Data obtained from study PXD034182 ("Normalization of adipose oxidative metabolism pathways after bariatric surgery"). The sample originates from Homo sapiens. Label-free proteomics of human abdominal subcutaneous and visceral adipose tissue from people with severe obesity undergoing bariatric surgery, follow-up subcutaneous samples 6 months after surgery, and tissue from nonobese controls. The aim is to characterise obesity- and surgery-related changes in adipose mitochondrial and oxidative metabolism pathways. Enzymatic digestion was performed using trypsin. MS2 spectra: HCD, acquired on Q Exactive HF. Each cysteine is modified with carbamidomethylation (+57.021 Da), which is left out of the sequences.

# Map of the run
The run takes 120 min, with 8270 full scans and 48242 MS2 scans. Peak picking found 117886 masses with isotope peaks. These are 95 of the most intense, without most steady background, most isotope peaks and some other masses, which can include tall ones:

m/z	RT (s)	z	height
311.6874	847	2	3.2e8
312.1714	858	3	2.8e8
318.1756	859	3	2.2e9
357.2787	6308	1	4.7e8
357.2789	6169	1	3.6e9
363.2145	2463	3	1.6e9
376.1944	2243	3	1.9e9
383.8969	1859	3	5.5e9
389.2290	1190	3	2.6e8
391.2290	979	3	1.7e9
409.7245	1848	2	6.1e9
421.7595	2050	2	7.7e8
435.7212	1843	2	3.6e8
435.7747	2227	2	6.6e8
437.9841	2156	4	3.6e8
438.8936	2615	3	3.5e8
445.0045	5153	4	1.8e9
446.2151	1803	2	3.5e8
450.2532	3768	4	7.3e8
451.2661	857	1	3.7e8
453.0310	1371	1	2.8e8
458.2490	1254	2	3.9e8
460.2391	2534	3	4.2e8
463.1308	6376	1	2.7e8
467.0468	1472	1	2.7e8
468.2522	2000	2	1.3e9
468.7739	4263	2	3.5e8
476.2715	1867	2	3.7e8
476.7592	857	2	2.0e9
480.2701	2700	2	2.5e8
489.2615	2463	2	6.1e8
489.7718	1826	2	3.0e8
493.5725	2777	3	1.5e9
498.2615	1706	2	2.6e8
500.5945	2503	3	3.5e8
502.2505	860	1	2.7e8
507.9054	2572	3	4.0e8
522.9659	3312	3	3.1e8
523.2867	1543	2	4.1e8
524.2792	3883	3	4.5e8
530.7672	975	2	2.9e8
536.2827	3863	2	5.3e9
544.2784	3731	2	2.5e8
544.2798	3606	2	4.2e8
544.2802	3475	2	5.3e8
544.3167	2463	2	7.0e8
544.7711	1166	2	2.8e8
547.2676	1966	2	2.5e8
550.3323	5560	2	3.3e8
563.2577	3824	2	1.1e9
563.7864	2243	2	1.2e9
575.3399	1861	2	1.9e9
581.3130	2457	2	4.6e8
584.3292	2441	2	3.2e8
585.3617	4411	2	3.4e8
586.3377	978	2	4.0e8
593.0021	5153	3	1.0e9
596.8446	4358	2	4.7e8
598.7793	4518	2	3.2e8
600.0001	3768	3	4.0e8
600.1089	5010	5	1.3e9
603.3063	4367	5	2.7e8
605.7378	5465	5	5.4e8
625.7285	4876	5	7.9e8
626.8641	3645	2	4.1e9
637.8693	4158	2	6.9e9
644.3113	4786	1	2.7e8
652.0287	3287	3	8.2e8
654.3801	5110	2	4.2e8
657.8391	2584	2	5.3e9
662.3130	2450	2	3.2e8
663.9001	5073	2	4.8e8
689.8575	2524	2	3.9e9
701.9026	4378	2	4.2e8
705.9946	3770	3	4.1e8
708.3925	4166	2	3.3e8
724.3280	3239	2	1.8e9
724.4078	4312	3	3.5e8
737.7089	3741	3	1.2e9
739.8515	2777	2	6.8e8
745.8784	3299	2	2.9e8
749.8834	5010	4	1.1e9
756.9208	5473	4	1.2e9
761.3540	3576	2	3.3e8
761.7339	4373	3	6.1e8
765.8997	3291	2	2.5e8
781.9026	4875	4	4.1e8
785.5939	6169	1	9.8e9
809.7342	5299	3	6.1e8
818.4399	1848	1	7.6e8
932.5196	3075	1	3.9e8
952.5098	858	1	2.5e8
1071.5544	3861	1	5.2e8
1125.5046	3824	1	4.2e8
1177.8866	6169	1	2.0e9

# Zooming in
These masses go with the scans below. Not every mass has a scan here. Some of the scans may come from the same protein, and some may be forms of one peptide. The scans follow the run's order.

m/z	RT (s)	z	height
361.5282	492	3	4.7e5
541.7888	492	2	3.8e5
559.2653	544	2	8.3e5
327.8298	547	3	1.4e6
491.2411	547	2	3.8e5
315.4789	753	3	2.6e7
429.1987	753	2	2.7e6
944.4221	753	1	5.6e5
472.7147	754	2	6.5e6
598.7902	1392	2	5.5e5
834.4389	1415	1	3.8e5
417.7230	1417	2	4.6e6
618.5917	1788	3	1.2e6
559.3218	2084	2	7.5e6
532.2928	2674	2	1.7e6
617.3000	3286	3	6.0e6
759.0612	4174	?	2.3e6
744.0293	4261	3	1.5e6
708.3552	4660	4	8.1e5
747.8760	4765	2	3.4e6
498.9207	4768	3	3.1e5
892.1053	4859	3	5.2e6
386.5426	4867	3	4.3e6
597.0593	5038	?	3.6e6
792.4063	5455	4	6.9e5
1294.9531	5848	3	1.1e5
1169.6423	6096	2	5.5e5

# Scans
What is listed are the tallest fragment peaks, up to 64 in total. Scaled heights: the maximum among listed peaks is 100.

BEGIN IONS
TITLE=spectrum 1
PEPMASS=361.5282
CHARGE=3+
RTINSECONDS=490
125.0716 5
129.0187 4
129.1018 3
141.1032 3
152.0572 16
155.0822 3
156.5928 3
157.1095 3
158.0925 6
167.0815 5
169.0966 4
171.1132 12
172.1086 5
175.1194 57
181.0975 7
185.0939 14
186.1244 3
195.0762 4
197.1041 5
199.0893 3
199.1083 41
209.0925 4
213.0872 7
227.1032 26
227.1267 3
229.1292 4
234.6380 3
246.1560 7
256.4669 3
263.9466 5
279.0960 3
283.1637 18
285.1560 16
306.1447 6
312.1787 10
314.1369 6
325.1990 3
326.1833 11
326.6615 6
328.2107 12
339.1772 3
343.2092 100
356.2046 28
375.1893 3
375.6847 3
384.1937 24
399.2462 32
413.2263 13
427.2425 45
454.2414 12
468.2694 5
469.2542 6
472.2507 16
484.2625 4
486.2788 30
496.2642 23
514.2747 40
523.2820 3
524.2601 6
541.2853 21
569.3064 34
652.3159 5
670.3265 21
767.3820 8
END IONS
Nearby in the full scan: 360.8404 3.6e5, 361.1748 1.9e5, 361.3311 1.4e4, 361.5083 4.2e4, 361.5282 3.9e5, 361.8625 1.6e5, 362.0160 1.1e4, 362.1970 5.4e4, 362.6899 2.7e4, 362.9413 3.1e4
Possible peptides:
- RGAAASPEPAR 99%
Protein: Matrix-remodeling-associated protein 7 (MXRA7, P84157)
Fragment ions:
* 343.2092 = y3
* 175.1194 = y1
* 427.2425 = b5
* 199.1083 = int. PE-CO
* 514.2747 = b6
* 569.3064 = y5
* 399.2462 = a5
* 486.2788 = a6
* 356.2046 = b4
* 227.1032 = int. PE
* 496.2642 = b6-H2O
* 285.1560 = y5++
* 472.2507 = y4
* 185.0939 = int. SP
* 328.2107 = a4
* 454.2414 = y4-H2O
* 326.1833 = y3-NH3
* 246.1560 = y2
* 158.0925 = y1-NH3
* 197.1041 = b2-NH3
* 172.1086 = y3++
* 167.0815 = int. SP-H2O
* 229.1292 = y2-NH3
* 209.0925 = int. PE-H2O
* 169.0966 = int. PA
* 325.1990 = y3-H2O
* 157.1095 = y1-H2O
* 141.1032 = int. PA-CO
* 339.1772 = b4-NH3
Looks chimeric with: DPTPEQTHR/3 at m/z 360.84, with b2 213.0872, y2 312.1787, b3 314.1369, y3 413.2263, y4 541.2853, y5 670.3265, y6 767.3820

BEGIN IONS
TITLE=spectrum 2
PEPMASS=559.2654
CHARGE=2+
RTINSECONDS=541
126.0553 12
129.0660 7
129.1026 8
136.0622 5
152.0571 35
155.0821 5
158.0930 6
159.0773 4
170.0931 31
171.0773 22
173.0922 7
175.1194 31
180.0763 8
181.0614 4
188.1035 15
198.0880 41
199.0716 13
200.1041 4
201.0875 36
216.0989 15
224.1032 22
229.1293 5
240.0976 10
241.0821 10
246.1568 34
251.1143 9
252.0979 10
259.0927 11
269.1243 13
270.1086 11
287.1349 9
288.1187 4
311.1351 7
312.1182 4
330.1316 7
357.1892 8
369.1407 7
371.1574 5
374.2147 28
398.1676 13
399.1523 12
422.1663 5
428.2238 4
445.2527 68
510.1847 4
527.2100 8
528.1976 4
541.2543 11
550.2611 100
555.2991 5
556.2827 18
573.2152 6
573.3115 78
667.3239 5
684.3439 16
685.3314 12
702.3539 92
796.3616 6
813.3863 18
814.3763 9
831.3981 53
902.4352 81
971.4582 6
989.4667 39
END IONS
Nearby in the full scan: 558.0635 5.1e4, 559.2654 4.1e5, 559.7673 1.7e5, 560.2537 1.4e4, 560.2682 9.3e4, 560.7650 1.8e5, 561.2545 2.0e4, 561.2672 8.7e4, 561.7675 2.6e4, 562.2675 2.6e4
Possible peptides:
- QSAEEQAQAR 99%
Protein: Plectin (PLEC, Q15149)
Fragment ions:
* 550.2611 = parent-H2O++
* 702.3539 = y6
* 902.4352 = y8
* 573.3115 = y5
* 445.2527 = y4
* 831.3981 = y7
* 198.0880 = b2-H2O
* 989.4667 = y9
* 201.0875 = int. AE
* 246.1568 = y2
* 175.1194 = y1
* 374.2147 = y3
* 813.3863 = y7-H2O
* 556.2827 = y5-NH3
* 684.3439 = y6-H2O
* 216.0989 = b2
* 188.1035 = a2
* 398.1676 = b4-H2O
* 269.1243 = b3-H2O
* 199.0716 = b2-NH3
* 399.1523 = b4-NH3
* 685.3314 = y6-NH3
* 270.1086 = b3-NH3
* 259.0927 = int. EE
* 241.0821 = int. EE-H2O
* 287.1349 = b3
* 814.3763 = y7-NH3
* 527.2100 = b5-H2O
* 357.1892 = y3-NH3
* 173.0922 = int. AE-CO
* 330.1316 = int. AEE
* 971.4582 = y9-H2O
* 158.0930 = y1-NH3
* 229.1293 = y2-NH3
* 312.1182 = int. AEE-H2O
* 428.2238 = y4-NH3
* 288.1187 = int. SAE
* 159.0773 = int. SA
* 200.1041 = int. QA
* 528.1976 = b5-NH3

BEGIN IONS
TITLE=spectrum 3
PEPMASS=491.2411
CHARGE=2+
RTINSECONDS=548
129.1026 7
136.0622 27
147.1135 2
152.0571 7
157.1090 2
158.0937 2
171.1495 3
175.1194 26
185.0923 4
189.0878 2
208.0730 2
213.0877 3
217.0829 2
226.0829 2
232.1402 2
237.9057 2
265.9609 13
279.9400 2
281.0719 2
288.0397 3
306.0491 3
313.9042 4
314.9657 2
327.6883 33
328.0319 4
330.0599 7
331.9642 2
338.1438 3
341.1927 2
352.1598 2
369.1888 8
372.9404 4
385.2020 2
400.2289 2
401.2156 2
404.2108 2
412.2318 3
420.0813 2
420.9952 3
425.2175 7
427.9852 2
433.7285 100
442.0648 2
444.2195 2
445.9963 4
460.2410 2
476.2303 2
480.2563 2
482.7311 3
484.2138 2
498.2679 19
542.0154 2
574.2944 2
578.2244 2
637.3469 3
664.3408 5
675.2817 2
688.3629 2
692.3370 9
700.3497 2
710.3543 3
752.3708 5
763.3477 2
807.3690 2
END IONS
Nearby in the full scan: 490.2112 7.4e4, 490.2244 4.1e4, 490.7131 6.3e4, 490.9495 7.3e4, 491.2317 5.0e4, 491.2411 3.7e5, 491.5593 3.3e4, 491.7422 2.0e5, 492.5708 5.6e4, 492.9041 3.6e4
Possible peptides:
- DPDRPPER 99%
Protein: BTB/POZ domain-containing protein KCTD12 (KCTD12, Q96CX2)
Fragment ions:
* 433.7285 = y7++
* 327.6883 = y5++
* 175.1194 = y1
* 498.2679 = y4
* 692.3370 = int. PDRPPE
* 369.1888 = int. PDR
* 425.2175 = y7-NH3++
* 752.3708 = y6-NH3
* 185.0923 = a2
* 482.7311 = parent-NH3++
* 637.3469 = y5-NH3
* 213.0877 = b2
* 480.2563 = y4-H2O
* 158.0937 = y1-NH3
* 484.2138 = b4
* 385.2020 = y6++
* 401.2156 = y3
* 807.3690 = b7
* 157.1090 = y1-H2O

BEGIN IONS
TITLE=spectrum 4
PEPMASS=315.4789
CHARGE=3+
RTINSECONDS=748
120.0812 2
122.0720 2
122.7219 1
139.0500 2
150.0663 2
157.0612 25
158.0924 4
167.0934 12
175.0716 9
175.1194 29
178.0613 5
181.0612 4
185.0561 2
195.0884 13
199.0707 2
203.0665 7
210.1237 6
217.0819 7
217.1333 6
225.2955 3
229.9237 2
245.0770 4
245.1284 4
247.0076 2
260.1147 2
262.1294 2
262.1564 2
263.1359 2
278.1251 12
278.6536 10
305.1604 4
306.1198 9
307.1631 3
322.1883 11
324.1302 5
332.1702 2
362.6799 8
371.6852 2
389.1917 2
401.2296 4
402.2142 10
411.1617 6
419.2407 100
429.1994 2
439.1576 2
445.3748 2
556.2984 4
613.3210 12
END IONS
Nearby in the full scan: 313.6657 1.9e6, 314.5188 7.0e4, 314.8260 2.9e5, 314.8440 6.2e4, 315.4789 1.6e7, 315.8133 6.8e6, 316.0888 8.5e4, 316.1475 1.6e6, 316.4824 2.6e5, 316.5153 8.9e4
Possible peptides:
- SDEGHPFR 99%
Protein: Reticulon-4 (RTN4, Q9NQC3)
Fragment ions:
* 419.2407 = y3
* 175.1194 = y1
* 195.0884 = int. GH
* 167.0934 = int. GH-CO
* 613.3210 = y5
* 322.1883 = y2
* 278.6536 = y4++
* 402.2142 = y3-NH3
* 306.1198 = int. EGH-H2O
* 175.0716 = a2
* 362.6799 = y6-H2O++
* 217.0819 = int. DE-CO
* 203.0665 = b2
* 210.1237 = y3++
* 217.1333 = int. PF-CO
* 324.1302 = int. EGH
* 556.2984 = y4
* 305.1604 = y2-NH3
* 245.1284 = int. PF
* 401.2296 = y3-H2O
* 245.0770 = int. DE
* 158.0924 = y1-NH3
* 307.1631 = y5++
* 120.0812 = F immonium
* 439.1576 = int. DEGH
* 371.6852 = y6++
* 185.0561 = b2-H2O
* 429.1994 = y7++

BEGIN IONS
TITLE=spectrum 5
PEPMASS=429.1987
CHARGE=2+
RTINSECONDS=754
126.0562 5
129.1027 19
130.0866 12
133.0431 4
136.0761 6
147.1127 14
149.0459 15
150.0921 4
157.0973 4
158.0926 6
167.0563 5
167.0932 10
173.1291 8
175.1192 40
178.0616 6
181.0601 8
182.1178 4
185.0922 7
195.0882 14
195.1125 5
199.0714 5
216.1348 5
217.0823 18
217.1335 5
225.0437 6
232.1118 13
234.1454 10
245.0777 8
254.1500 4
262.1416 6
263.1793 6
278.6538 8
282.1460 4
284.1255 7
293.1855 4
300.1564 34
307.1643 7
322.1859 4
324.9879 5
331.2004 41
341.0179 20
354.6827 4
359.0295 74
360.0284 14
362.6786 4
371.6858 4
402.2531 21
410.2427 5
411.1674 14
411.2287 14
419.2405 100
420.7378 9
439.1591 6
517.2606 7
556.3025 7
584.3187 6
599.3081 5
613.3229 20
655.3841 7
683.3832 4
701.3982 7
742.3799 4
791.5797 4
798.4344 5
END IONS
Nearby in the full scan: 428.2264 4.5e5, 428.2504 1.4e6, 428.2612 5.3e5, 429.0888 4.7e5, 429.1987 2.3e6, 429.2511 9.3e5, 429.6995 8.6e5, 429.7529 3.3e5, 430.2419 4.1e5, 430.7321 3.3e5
Against scan 4, the neutral mass is about 87.03 Da lighter. The two peak together, so the shorter may have broken off the longer in the ion source. Shared peaks include scan 4's y1, y2, y3, y4, y4++, y5, y5++ and y6++.
Possible peptides:
- DEGHPFR 99%
Protein: Reticulon-4 (RTN4, Q9NQC3)
Fragment ions:
* 419.2405 = y3
* 175.1192 = y1
* 613.3229 = y5
* 217.0823 = a2
* 245.0777 = b2
* 278.6538 = y4++
* 556.3025 = y4
* 307.1643 = y5++
* 439.1591 = b4
* 158.0926 = y1-NH3
* 362.6786 = y6-H2O++
* 322.1859 = y2
* 371.6858 = y6++

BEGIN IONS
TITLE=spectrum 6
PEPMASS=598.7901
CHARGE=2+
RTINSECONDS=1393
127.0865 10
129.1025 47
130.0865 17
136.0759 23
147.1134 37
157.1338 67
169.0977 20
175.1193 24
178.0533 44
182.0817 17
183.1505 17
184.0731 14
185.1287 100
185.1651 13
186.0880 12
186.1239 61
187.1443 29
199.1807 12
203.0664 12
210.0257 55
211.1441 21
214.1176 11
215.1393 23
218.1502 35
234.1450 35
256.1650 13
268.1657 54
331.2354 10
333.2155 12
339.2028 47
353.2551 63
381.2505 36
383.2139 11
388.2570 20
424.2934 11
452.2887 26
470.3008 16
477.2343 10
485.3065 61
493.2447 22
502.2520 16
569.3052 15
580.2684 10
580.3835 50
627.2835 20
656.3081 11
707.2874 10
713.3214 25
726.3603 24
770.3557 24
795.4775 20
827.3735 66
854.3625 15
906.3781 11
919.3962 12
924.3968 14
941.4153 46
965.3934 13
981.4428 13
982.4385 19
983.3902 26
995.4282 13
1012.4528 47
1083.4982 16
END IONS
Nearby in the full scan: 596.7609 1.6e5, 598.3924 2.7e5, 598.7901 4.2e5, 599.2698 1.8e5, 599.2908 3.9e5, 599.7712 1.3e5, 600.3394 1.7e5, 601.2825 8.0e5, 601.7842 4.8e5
Possible peptides:
- LAANGGGYCVSK 99%
Protein: Retinol dehydrogenase 5 (RDH5, Q92781)
Fragment ions:
* 185.1287 = b2
* 157.1338 = a2
* 827.3735 = y8
* 1012.4528 = y10
* 129.1025 = y1-H2O
* 941.4153 = y9
* 147.1134 = y1
* 234.1450 = y2
* 770.3557 = y7
* 136.0759 = Y immonium
* 493.2447 = y4
* 130.0865 = y1-NH3
* 1083.4982 = y11
* 924.3968 = y9-NH3
* 995.4282 = y10-NH3
* 256.1650 = b3
* 333.2155 = y3
* 656.3081 = y5

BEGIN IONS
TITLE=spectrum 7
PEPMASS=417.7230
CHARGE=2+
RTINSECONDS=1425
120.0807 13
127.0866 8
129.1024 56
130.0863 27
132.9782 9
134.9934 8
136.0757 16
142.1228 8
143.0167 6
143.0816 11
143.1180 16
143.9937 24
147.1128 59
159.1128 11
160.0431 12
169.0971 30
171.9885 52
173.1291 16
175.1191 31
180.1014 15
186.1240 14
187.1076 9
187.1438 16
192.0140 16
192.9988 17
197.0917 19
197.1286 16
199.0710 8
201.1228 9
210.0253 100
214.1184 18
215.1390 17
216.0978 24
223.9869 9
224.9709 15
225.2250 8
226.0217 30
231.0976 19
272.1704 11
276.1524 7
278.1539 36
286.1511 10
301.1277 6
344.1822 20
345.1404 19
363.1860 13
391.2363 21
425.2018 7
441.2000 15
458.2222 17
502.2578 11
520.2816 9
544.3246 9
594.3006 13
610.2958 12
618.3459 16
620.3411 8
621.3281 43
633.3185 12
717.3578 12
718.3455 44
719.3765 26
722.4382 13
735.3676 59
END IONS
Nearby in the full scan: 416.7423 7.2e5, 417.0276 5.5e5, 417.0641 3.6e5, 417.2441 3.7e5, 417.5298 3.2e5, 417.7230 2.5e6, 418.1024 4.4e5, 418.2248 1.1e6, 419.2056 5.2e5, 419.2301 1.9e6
Possible peptides:
- VNTELMK 99%
Protein: Tripeptidyl-peptidase 1 (TPP1, O14773)
Fragment ions:
* 735.3676 = y6
* 147.1128 = y1
* 129.1024 = y1-H2O
* 718.3455 = y6-NH3
* 621.3281 = y5
* 278.1539 = y2
* 130.0863 = y1-NH3
* 391.2363 = y3
* 344.1822 = int. TEL
* 197.0917 = b2-NH3
* 345.1404 = int. NTE
* 214.1184 = b2
* 458.2222 = int. NTEL
* 186.1240 = a2
* 717.3578 = y6-H2O
* 520.2816 = y4

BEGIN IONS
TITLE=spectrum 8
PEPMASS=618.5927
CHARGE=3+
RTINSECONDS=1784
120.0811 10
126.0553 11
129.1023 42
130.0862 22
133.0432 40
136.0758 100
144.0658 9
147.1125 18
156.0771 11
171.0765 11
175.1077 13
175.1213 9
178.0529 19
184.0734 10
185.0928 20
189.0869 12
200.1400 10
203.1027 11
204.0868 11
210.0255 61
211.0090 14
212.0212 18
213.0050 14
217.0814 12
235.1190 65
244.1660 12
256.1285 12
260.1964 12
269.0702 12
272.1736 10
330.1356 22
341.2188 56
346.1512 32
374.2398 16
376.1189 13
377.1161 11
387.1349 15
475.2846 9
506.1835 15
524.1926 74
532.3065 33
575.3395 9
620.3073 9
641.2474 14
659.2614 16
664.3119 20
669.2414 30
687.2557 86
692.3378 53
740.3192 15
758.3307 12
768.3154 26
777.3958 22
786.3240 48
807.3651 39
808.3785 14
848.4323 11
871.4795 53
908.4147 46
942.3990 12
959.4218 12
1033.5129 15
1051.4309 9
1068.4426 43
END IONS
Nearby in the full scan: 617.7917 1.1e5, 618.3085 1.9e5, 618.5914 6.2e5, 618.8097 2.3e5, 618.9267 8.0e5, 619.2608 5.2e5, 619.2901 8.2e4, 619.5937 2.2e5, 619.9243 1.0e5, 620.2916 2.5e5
Possible peptides:
- HPECYVCTDCGTNLK 99%
Protein: PDZ and LIM domain protein 1 (PDLIM1, O00151)
Fragment ions:
* 136.0758 = Y immonium
* 687.2557 = b5
* 524.1926 = b4
* 235.1190 = b2
* 692.3378 = y6
* 786.3240 = b6
* 908.4147 = y8
* 1068.4426 = y9
* 129.1023 = y1-H2O
* 133.0432 = C(cam) immonium
* 807.3651 = y7
* 532.3065 = y5
* 346.1512 = b3-H2O
* 669.2414 = b5-H2O
* 768.3154 = b6-H2O
* 130.0862 = y1-NH3
* 147.1125 = y1
* 374.2398 = y3
* 659.2614 = a5
* 506.1835 = b4-H2O
* 387.1349 = int. PEC
* 189.0869 = int. TD-CO
* 758.3307 = a6
* 217.0814 = int. TD
* 260.1964 = y2
* 475.2846 = y4

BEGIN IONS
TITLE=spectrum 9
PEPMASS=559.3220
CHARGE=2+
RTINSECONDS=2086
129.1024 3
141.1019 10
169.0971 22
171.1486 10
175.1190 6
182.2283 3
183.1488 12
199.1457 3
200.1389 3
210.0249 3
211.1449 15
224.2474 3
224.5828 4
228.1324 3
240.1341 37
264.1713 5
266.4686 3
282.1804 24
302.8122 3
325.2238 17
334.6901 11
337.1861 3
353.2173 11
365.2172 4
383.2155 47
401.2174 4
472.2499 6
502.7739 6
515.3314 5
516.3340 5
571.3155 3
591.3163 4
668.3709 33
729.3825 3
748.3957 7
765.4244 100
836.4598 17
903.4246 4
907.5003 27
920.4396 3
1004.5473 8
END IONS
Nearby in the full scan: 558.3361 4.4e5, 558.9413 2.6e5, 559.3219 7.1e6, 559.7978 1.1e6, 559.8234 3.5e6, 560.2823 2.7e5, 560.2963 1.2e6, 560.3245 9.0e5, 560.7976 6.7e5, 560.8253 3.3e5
Possible peptides:
- LPAAPPVAPER 99%
Protein: Reticulon-4 (RTN4, Q9NQC3)
Fragment ions:
* 765.4244 = y7
* 383.2155 = y7++
* 240.1341 = int. PAA
* 668.3709 = y6
* 907.5003 = y9
* 282.1804 = b3
* 169.0971 = int. PA
* 325.2238 = a4
* 836.4598 = y8
* 211.1449 = b2
* 183.1488 = a2
* 334.6901 = y6++
* 353.2173 = b4
* 141.1019 = int. PA-CO
* 1004.5473 = y10
* 748.3957 = y7-NH3
* 472.2499 = y4
* 502.7739 = y10++
* 175.1190 = y1
* 264.1713 = b3-H2O
* 365.2172 = int. APPV
* 591.3163 = int. PPVAPE
* 401.2174 = y3
* 571.3155 = y5
* 337.1861 = int. PAAP

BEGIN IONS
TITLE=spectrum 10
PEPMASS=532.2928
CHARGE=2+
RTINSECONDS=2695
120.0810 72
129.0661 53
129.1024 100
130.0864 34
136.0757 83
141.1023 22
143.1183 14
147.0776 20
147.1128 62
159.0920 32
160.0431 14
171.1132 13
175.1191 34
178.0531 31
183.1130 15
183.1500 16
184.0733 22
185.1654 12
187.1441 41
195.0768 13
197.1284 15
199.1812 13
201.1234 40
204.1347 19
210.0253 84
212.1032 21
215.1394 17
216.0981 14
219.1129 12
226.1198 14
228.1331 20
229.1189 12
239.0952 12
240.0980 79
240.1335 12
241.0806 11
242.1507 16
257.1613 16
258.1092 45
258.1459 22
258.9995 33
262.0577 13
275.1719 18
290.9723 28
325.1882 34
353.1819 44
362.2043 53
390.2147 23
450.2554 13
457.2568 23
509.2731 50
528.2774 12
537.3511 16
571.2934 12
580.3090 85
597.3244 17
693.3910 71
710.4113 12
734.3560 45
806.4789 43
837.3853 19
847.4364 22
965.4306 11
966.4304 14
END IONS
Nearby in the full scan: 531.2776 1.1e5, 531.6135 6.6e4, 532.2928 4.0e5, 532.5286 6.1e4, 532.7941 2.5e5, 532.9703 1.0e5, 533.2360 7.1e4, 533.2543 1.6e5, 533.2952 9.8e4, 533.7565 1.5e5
Possible peptides:
- EQILAFSQK 99%
Protein: Carbonic anhydrase 4 (CA4, P22748)
Fragment ions:
* 129.1024 = y1-H2O
* 580.3090 = y5
* 240.0980 = b2-H2O
* 120.0810 = F immonium
* 693.3910 = y6
* 147.1128 = y1
* 362.2043 = y3
* 509.2731 = y4
* 258.1092 = b2
* 353.1819 = b3-H2O
* 806.4789 = y7
* 130.0864 = y1-NH3
* 258.1459 = y2-NH3
* 275.1719 = y2
* 257.1613 = y2-H2O
* 241.0806 = b2-NH3

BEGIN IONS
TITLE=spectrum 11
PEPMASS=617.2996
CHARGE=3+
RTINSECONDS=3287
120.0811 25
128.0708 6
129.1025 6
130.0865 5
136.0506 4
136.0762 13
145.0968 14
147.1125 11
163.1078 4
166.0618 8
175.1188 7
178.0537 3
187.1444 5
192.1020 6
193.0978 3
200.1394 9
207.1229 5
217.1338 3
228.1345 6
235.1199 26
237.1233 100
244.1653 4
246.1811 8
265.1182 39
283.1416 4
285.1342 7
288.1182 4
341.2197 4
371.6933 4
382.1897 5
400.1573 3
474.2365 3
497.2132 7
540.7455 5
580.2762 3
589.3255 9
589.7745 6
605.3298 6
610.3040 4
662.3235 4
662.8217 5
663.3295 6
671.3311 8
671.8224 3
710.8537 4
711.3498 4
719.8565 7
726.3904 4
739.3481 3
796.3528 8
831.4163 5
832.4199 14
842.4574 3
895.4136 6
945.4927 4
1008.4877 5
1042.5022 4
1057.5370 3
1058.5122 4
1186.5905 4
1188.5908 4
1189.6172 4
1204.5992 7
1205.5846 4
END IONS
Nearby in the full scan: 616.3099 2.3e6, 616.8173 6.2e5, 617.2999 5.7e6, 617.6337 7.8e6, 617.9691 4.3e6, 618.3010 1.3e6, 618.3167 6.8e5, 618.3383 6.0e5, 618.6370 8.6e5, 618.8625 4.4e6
Possible peptides: no reliable match

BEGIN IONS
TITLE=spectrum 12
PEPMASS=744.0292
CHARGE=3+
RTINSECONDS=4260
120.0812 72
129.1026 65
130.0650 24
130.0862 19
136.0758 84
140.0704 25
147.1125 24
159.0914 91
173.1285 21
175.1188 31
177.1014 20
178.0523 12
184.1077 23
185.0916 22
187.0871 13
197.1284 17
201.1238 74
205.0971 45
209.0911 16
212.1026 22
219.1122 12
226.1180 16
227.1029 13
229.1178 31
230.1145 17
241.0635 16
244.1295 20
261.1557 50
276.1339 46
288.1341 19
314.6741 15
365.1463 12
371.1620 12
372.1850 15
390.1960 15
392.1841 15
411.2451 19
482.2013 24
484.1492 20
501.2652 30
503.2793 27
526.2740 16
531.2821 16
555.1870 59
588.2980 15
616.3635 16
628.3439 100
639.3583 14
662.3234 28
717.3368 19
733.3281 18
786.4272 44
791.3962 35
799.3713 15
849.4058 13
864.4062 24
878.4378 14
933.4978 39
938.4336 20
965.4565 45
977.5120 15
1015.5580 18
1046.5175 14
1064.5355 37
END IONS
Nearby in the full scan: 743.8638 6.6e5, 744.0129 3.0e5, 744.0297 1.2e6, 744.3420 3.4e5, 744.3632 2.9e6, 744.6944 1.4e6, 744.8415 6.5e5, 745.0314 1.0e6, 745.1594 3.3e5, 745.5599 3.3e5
Possible peptides:
- QTWTVQNNGHSVMMLLENK 99%
Protein: Carbonic anhydrase 4 (CA4, P22748)
Fragment ions:
* 159.0914 = W immonium
* 129.1026 = y1-H2O
* 261.1557 = y2
* 1064.5355 = y9
* 503.2793 = y4
* 864.4062 = b15++
* 147.1125 = y1
* 212.1026 = b2-H2O
* 244.1295 = y2-NH3
* 130.0862 = y1-NH3
* 733.3281 = b13-H2O++
* 230.1145 = b2
* 616.3635 = y5
* 977.5120 = y8
* 799.3713 = y14-NH3++
* 372.1850 = y3-H2O
* 390.1960 = y3
* 878.4378 = y7
* 1046.5175 = y9-H2O
* 187.0871 = y3-NH3++

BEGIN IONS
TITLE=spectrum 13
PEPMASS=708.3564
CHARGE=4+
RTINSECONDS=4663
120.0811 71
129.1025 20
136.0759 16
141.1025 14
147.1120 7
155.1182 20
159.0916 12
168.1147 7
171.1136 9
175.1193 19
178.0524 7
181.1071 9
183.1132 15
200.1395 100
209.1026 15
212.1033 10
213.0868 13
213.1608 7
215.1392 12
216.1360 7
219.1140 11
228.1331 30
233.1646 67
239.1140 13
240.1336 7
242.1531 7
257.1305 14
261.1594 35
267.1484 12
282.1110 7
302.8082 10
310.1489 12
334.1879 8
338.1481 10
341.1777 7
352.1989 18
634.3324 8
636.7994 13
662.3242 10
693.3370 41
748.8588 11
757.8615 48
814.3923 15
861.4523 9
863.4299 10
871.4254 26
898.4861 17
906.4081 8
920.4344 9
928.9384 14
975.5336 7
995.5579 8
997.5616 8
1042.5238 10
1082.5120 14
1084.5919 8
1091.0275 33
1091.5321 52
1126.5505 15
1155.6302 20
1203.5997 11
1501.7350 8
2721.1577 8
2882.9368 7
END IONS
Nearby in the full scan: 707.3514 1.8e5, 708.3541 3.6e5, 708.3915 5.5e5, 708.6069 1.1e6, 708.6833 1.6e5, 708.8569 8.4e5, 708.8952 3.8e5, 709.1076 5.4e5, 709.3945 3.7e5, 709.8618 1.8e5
Possible peptides:
- NIITHAPNLDNIELYWNSYNNRR 99%
Protein: Protein NDRG2 (NDRG2, Q9UN36)
Fragment ions:
* 200.1395 = a2
* 1091.5321 = y8-H2O
* 757.8615 = y11++
* 693.3370 = y10++
* 1091.0275 = y17++
* 228.1331 = b2
* 871.4254 = y13++
* 175.1193 = y1
* 352.1989 = int. ITH
* 136.0759 = Y immonium
* 209.1026 = int. HA
* 814.3923 = y12++
* 1126.5505 = y18++
* 1082.5120 = y17-NH3++
* 928.9384 = y14++
* 636.7994 = y9++
* 239.1140 = int. TH
* 159.0916 = W immonium
* 310.1489 = int. THA
* 215.1392 = int. IT
* 1203.5997 = b11
* 748.8588 = y11-H2O++
* 212.1033 = int. PN
* 920.4344 = y14-NH3++
* 181.1071 = int. HA-CO
* 861.4523 = b8
* 906.4081 = y7-NH3
* 334.1879 = int. ITH-H2O

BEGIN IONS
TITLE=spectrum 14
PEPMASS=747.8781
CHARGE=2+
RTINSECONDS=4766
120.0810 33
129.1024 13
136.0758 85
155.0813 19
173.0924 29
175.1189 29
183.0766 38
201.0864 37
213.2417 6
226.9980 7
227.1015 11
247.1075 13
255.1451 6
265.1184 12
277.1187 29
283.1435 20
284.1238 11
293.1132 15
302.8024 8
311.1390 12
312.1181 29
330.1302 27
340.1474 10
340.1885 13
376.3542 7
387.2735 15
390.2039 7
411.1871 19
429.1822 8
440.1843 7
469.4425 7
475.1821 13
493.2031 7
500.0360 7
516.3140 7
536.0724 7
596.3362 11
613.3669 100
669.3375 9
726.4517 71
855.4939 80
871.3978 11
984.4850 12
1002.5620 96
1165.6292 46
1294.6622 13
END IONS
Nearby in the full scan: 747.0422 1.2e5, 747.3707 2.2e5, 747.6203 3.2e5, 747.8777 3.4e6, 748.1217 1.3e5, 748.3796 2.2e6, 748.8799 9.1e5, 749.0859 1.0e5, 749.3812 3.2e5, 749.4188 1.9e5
Possible peptides:
- EAEYFELPELVR 99%
Protein: BTB/POZ domain-containing protein KCTD12 (KCTD12, Q96CX2)
Fragment ions:
* 613.3669 = y5
* 1002.5620 = y8
* 136.0758 = Y immonium
* 855.4939 = y7
* 726.4517 = y6
* 1165.6292 = y9
* 183.0766 = b2-H2O
* 201.0864 = b2
* 120.0810 = F immonium
* 173.0924 = a2
* 175.1189 = y1
* 312.1181 = b3-H2O
* 277.1187 = int. FE
* 330.1302 = b3
* 283.1435 = int. YF-CO
* 387.2735 = y3
* 293.1132 = int. EY
* 1294.6622 = y10
* 340.1885 = int. ELP
* 475.1821 = b4-H2O
* 311.1390 = int. YF
* 265.1184 = int. EY-CO
* 227.1015 = int. PE
* 596.3362 = y5-NH3
* 516.3140 = y4
* 440.1843 = int. EYF
* 390.2039 = int. FEL

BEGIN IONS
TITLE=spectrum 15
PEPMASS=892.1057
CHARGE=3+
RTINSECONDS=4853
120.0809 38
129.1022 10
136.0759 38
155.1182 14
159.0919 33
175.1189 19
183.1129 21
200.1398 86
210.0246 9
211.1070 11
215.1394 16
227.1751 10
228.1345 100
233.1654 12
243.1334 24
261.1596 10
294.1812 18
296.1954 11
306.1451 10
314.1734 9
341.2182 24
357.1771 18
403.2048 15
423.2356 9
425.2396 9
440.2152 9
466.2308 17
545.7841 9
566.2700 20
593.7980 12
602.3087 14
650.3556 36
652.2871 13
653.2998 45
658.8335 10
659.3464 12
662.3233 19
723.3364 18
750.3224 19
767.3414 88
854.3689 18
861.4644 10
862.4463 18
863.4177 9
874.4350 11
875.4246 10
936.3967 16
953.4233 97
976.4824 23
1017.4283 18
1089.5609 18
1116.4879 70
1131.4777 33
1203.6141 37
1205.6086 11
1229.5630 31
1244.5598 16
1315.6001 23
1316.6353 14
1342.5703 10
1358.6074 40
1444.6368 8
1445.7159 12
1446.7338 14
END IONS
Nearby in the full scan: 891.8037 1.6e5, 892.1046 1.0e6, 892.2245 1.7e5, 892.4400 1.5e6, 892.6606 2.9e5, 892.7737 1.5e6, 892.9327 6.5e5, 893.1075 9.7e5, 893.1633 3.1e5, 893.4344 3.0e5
Against scan 13, this peptide measures about 156.10 Da lighter. The peaks in common include that scan's b2, b8, b11 and y1.
Possible peptides:
- NIITHAPNLDNIELYWNSYNNR 99%
Protein: Protein NDRG2 (NDRG2, Q9UN36)
Fragment ions:
* 228.1345 = b2
* 953.4233 = y7
* 767.3414 = y6
* 200.1398 = a2
* 1116.4879 = y8
* 653.2998 = y5
* 1358.6074 = y10
* 136.0759 = Y immonium
* 1203.6141 = b11
* 650.3556 = b6
* 159.0919 = W immonium
* 1229.5630 = y9
* 243.1334 = int. IE
* 341.2182 = b3
* 566.2700 = y4
* 750.3224 = y6-NH3
* 175.1189 = y1
* 357.1771 = int. NIE
* 1089.5609 = b10
* 215.1394 = int. IT
* 936.3967 = y7-NH3
* 403.2048 = y3
* 602.3087 = b11++
* 1445.7159 = b13
* 593.7980 = b11-NH3++
* 211.1070 = b2-NH3
* 227.1751 = int. II
* 861.4644 = b8
* 425.2396 = b4-NH3
* 440.2152 = int. PNLD
* 423.2356 = int. ITHA
Looks chimeric with: LNLEAINYMAADGDFK/2 at m/z 892.93, with y2 294.1812, y4 466.2308, y8 854.3689, y9 1017.4283, y10 1131.4777, y11 1244.5598, y12 1315.6001, y13 1444.6368

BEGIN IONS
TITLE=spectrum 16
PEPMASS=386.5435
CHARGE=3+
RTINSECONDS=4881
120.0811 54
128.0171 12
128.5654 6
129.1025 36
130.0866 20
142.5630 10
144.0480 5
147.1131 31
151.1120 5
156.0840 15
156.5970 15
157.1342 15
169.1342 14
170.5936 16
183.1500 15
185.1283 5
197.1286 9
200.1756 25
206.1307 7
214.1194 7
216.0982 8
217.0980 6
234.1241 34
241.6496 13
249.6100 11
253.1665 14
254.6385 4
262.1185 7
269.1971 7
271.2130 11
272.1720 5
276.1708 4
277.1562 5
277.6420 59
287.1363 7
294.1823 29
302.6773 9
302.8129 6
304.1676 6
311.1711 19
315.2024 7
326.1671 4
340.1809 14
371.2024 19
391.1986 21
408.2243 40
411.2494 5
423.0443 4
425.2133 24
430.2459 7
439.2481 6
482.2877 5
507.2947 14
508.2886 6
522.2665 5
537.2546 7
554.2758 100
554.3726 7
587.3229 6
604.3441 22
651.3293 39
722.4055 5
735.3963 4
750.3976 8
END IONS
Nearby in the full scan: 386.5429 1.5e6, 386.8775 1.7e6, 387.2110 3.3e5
Possible peptides:
- (+27.99)-TPVEVPVGGFK 70%
- T(+27.99)PVEVPVGGFK 15%
Same sequence; the site is what is uncertain.
Protein: Plectin (PLEC, Q15149)
Fragment ions (best match):
* 554.2758 = b5
* 120.0811 = F immonium
* 408.2243 = y4
* 651.3293 = b6
* 129.1025 = y1-H2O
* 147.1131 = y1
* 294.1823 = y2
* 604.3441 = y6
* 391.1986 = y4-NH3
* 130.0866 = y1-NH3
* 311.1711 = int. PVGG
* 169.1342 = int. PV-CO
* 507.2947 = y5
* 302.6773 = y6++
* 197.1286 = int. PV
* 750.3976 = b7
* 262.1185 = int. GGF
* 214.1194 = int. VGG
* 587.3229 = y6-NH3
* 277.1562 = y2-NH3
* 722.4055 = a7
* 276.1708 = y2-H2O
* 326.1671 = b3

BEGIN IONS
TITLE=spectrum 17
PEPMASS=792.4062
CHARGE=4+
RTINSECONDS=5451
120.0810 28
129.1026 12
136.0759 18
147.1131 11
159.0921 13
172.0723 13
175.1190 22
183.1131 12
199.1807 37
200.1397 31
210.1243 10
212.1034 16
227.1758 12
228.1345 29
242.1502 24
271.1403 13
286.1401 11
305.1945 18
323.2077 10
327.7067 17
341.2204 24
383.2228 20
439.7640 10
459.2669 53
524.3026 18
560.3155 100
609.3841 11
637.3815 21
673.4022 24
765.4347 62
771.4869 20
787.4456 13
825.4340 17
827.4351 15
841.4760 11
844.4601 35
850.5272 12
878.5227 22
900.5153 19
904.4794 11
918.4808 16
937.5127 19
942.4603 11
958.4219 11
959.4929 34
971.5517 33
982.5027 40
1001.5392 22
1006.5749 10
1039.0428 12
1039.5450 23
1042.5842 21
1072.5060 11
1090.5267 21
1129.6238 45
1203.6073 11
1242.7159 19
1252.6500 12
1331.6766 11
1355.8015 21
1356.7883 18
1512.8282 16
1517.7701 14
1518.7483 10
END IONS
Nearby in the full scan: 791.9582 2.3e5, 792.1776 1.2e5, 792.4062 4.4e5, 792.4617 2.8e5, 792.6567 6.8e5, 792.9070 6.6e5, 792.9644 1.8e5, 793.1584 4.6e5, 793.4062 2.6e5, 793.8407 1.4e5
Possible peptides:
- VGRPNLQLQMDIFHWQIMDGNLTGNIR 99%
Protein: Putative hydroxypyruvate isomerase (HYI, Q5T013)
Fragment ions:
* 560.3155 = y5
* 765.4347 = b7
* 459.2669 = y4
* 982.5027 = b16++
* 844.4601 = y8
* 959.4929 = y9
* 200.1397 = int. NL-CO
* 228.1345 = int. NL
* 120.0810 = F immonium
* 673.4022 = y6
* 242.1502 = int. LQ
* 1039.5450 = b17++ isotope
* 175.1190 = y1
* 878.5227 = b8
* 637.3815 = b6
* 1090.5267 = y10
* 383.2228 = b7++
* 524.3026 = b5
* 825.4340 = b14++
* 212.1034 = int. PN
* 918.4808 = b15++
* 827.4351 = y8-NH3
* 1517.7701 = y13
* 172.0723 = int. GN
* 159.0921 = W immonium
* 787.4456 = y7
* 1039.0428 = b17++
* 129.1026 = a2
* 1252.6500 = b11
* 850.5272 = a8
* 1331.6766 = y12
* 1072.5060 = y10-H2O
* 942.4603 = y9-NH3
* 609.3841 = a6
* 1203.6073 = y11
* 1006.5749 = b9
* 439.7640 = b8++

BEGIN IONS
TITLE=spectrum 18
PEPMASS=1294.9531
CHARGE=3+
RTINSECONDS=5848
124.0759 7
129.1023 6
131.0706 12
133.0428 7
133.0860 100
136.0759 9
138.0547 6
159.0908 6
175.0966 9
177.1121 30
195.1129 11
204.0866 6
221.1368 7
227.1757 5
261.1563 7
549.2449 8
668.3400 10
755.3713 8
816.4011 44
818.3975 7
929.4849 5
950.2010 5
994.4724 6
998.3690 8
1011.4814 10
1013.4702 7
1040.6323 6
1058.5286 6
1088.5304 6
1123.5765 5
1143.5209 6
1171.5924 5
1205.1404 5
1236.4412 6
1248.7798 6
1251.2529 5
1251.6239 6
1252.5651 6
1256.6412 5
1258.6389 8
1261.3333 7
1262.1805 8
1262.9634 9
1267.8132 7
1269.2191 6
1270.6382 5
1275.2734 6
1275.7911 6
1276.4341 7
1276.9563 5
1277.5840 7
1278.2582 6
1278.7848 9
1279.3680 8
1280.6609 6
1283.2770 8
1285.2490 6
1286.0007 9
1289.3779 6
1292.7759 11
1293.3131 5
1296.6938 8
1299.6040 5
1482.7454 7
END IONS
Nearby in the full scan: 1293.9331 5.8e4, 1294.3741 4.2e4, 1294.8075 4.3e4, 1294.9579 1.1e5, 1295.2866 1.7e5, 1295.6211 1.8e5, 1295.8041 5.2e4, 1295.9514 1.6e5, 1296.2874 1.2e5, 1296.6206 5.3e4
Possible peptides: unidentified

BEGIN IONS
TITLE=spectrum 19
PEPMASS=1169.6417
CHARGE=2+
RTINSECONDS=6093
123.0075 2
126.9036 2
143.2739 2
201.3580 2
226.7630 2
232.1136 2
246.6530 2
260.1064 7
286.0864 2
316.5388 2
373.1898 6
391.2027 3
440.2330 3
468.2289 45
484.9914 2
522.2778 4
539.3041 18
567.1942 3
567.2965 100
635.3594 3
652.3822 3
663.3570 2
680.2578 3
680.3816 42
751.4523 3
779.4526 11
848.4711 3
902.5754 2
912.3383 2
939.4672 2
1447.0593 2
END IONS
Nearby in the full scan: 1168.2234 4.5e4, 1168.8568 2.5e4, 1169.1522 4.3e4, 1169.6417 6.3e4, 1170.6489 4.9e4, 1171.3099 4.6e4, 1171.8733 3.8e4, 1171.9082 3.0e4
Possible peptides: unknown

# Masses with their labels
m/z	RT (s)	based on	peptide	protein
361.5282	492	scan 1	RGAAASPEPAR	MXRA7
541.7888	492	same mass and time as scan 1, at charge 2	RGAAASPEPAR	MXRA7
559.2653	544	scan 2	QSAEEQAQAR	PLEC
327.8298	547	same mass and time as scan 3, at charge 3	DPDRPPER	KCTD12
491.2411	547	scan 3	DPDRPPER	KCTD12
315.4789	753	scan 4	SDEGHPFR	RTN4
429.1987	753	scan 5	DEGHPFR	RTN4
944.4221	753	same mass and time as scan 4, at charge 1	SDEGHPFR	RTN4
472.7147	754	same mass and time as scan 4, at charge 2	SDEGHPFR	RTN4
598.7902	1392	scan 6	LAANGGGYCVSK	RDH5
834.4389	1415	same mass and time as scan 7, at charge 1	VNTELMK	TPP1
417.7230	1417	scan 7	VNTELMK	TPP1
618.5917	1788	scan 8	HPECYVCTDCGTNLK	PDLIM1
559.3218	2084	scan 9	LPAAPPVAPER	RTN4
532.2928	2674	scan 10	EQILAFSQK	CA4
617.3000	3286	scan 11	not assigned	-
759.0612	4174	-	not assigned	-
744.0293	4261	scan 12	QTWTVQNNGHSVMMLLENK	CA4
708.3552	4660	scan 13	NIITHAPNLDNIELYWNSYNNRR	NDRG2
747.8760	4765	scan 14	EAEYFELPELVR	KCTD12
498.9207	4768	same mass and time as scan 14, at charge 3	EAEYFELPELVR	KCTD12
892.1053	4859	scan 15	NIITHAPNLDNIELYWNSYNNR	NDRG2
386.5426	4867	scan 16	(+27.99)-TPVEVPVGGFK (site uncertain)	PLEC
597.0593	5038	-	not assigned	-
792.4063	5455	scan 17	VGRPNLQLQMDIFHWQIMDGNLTGNIR	HYI
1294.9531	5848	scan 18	not assigned	-
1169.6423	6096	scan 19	not assigned	-

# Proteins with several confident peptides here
- Scans 2 and 16: 2 peptides of Plectin (PLEC, Q15149). These scans cover residues 2256-2265 and 3374-3384 of its 4684 residues.
- Scans 3 and 14: 2 peptides of BTB/POZ domain-containing protein KCTD12 (KCTD12, Q96CX2). These scans cover residues 116-127 and 258-265 of its 325 residues.
- Scans 4, 5 and 9: 3 peptides of Reticulon-4 (RTN4, Q9NQC3). These scans cover residues 94-104 and 1067-1074 of its 1192 residues.
- Scans 10 and 12: 2 peptides of Carbonic anhydrase 4 (CA4, P22748). These scans cover residues 79-97 and 247-255 of its 312 residues.
- Scans 13 and 15: 2 peptides of Protein NDRG2 (NDRG2, Q9UN36). These scans cover residues 219-241 of its 371 residues.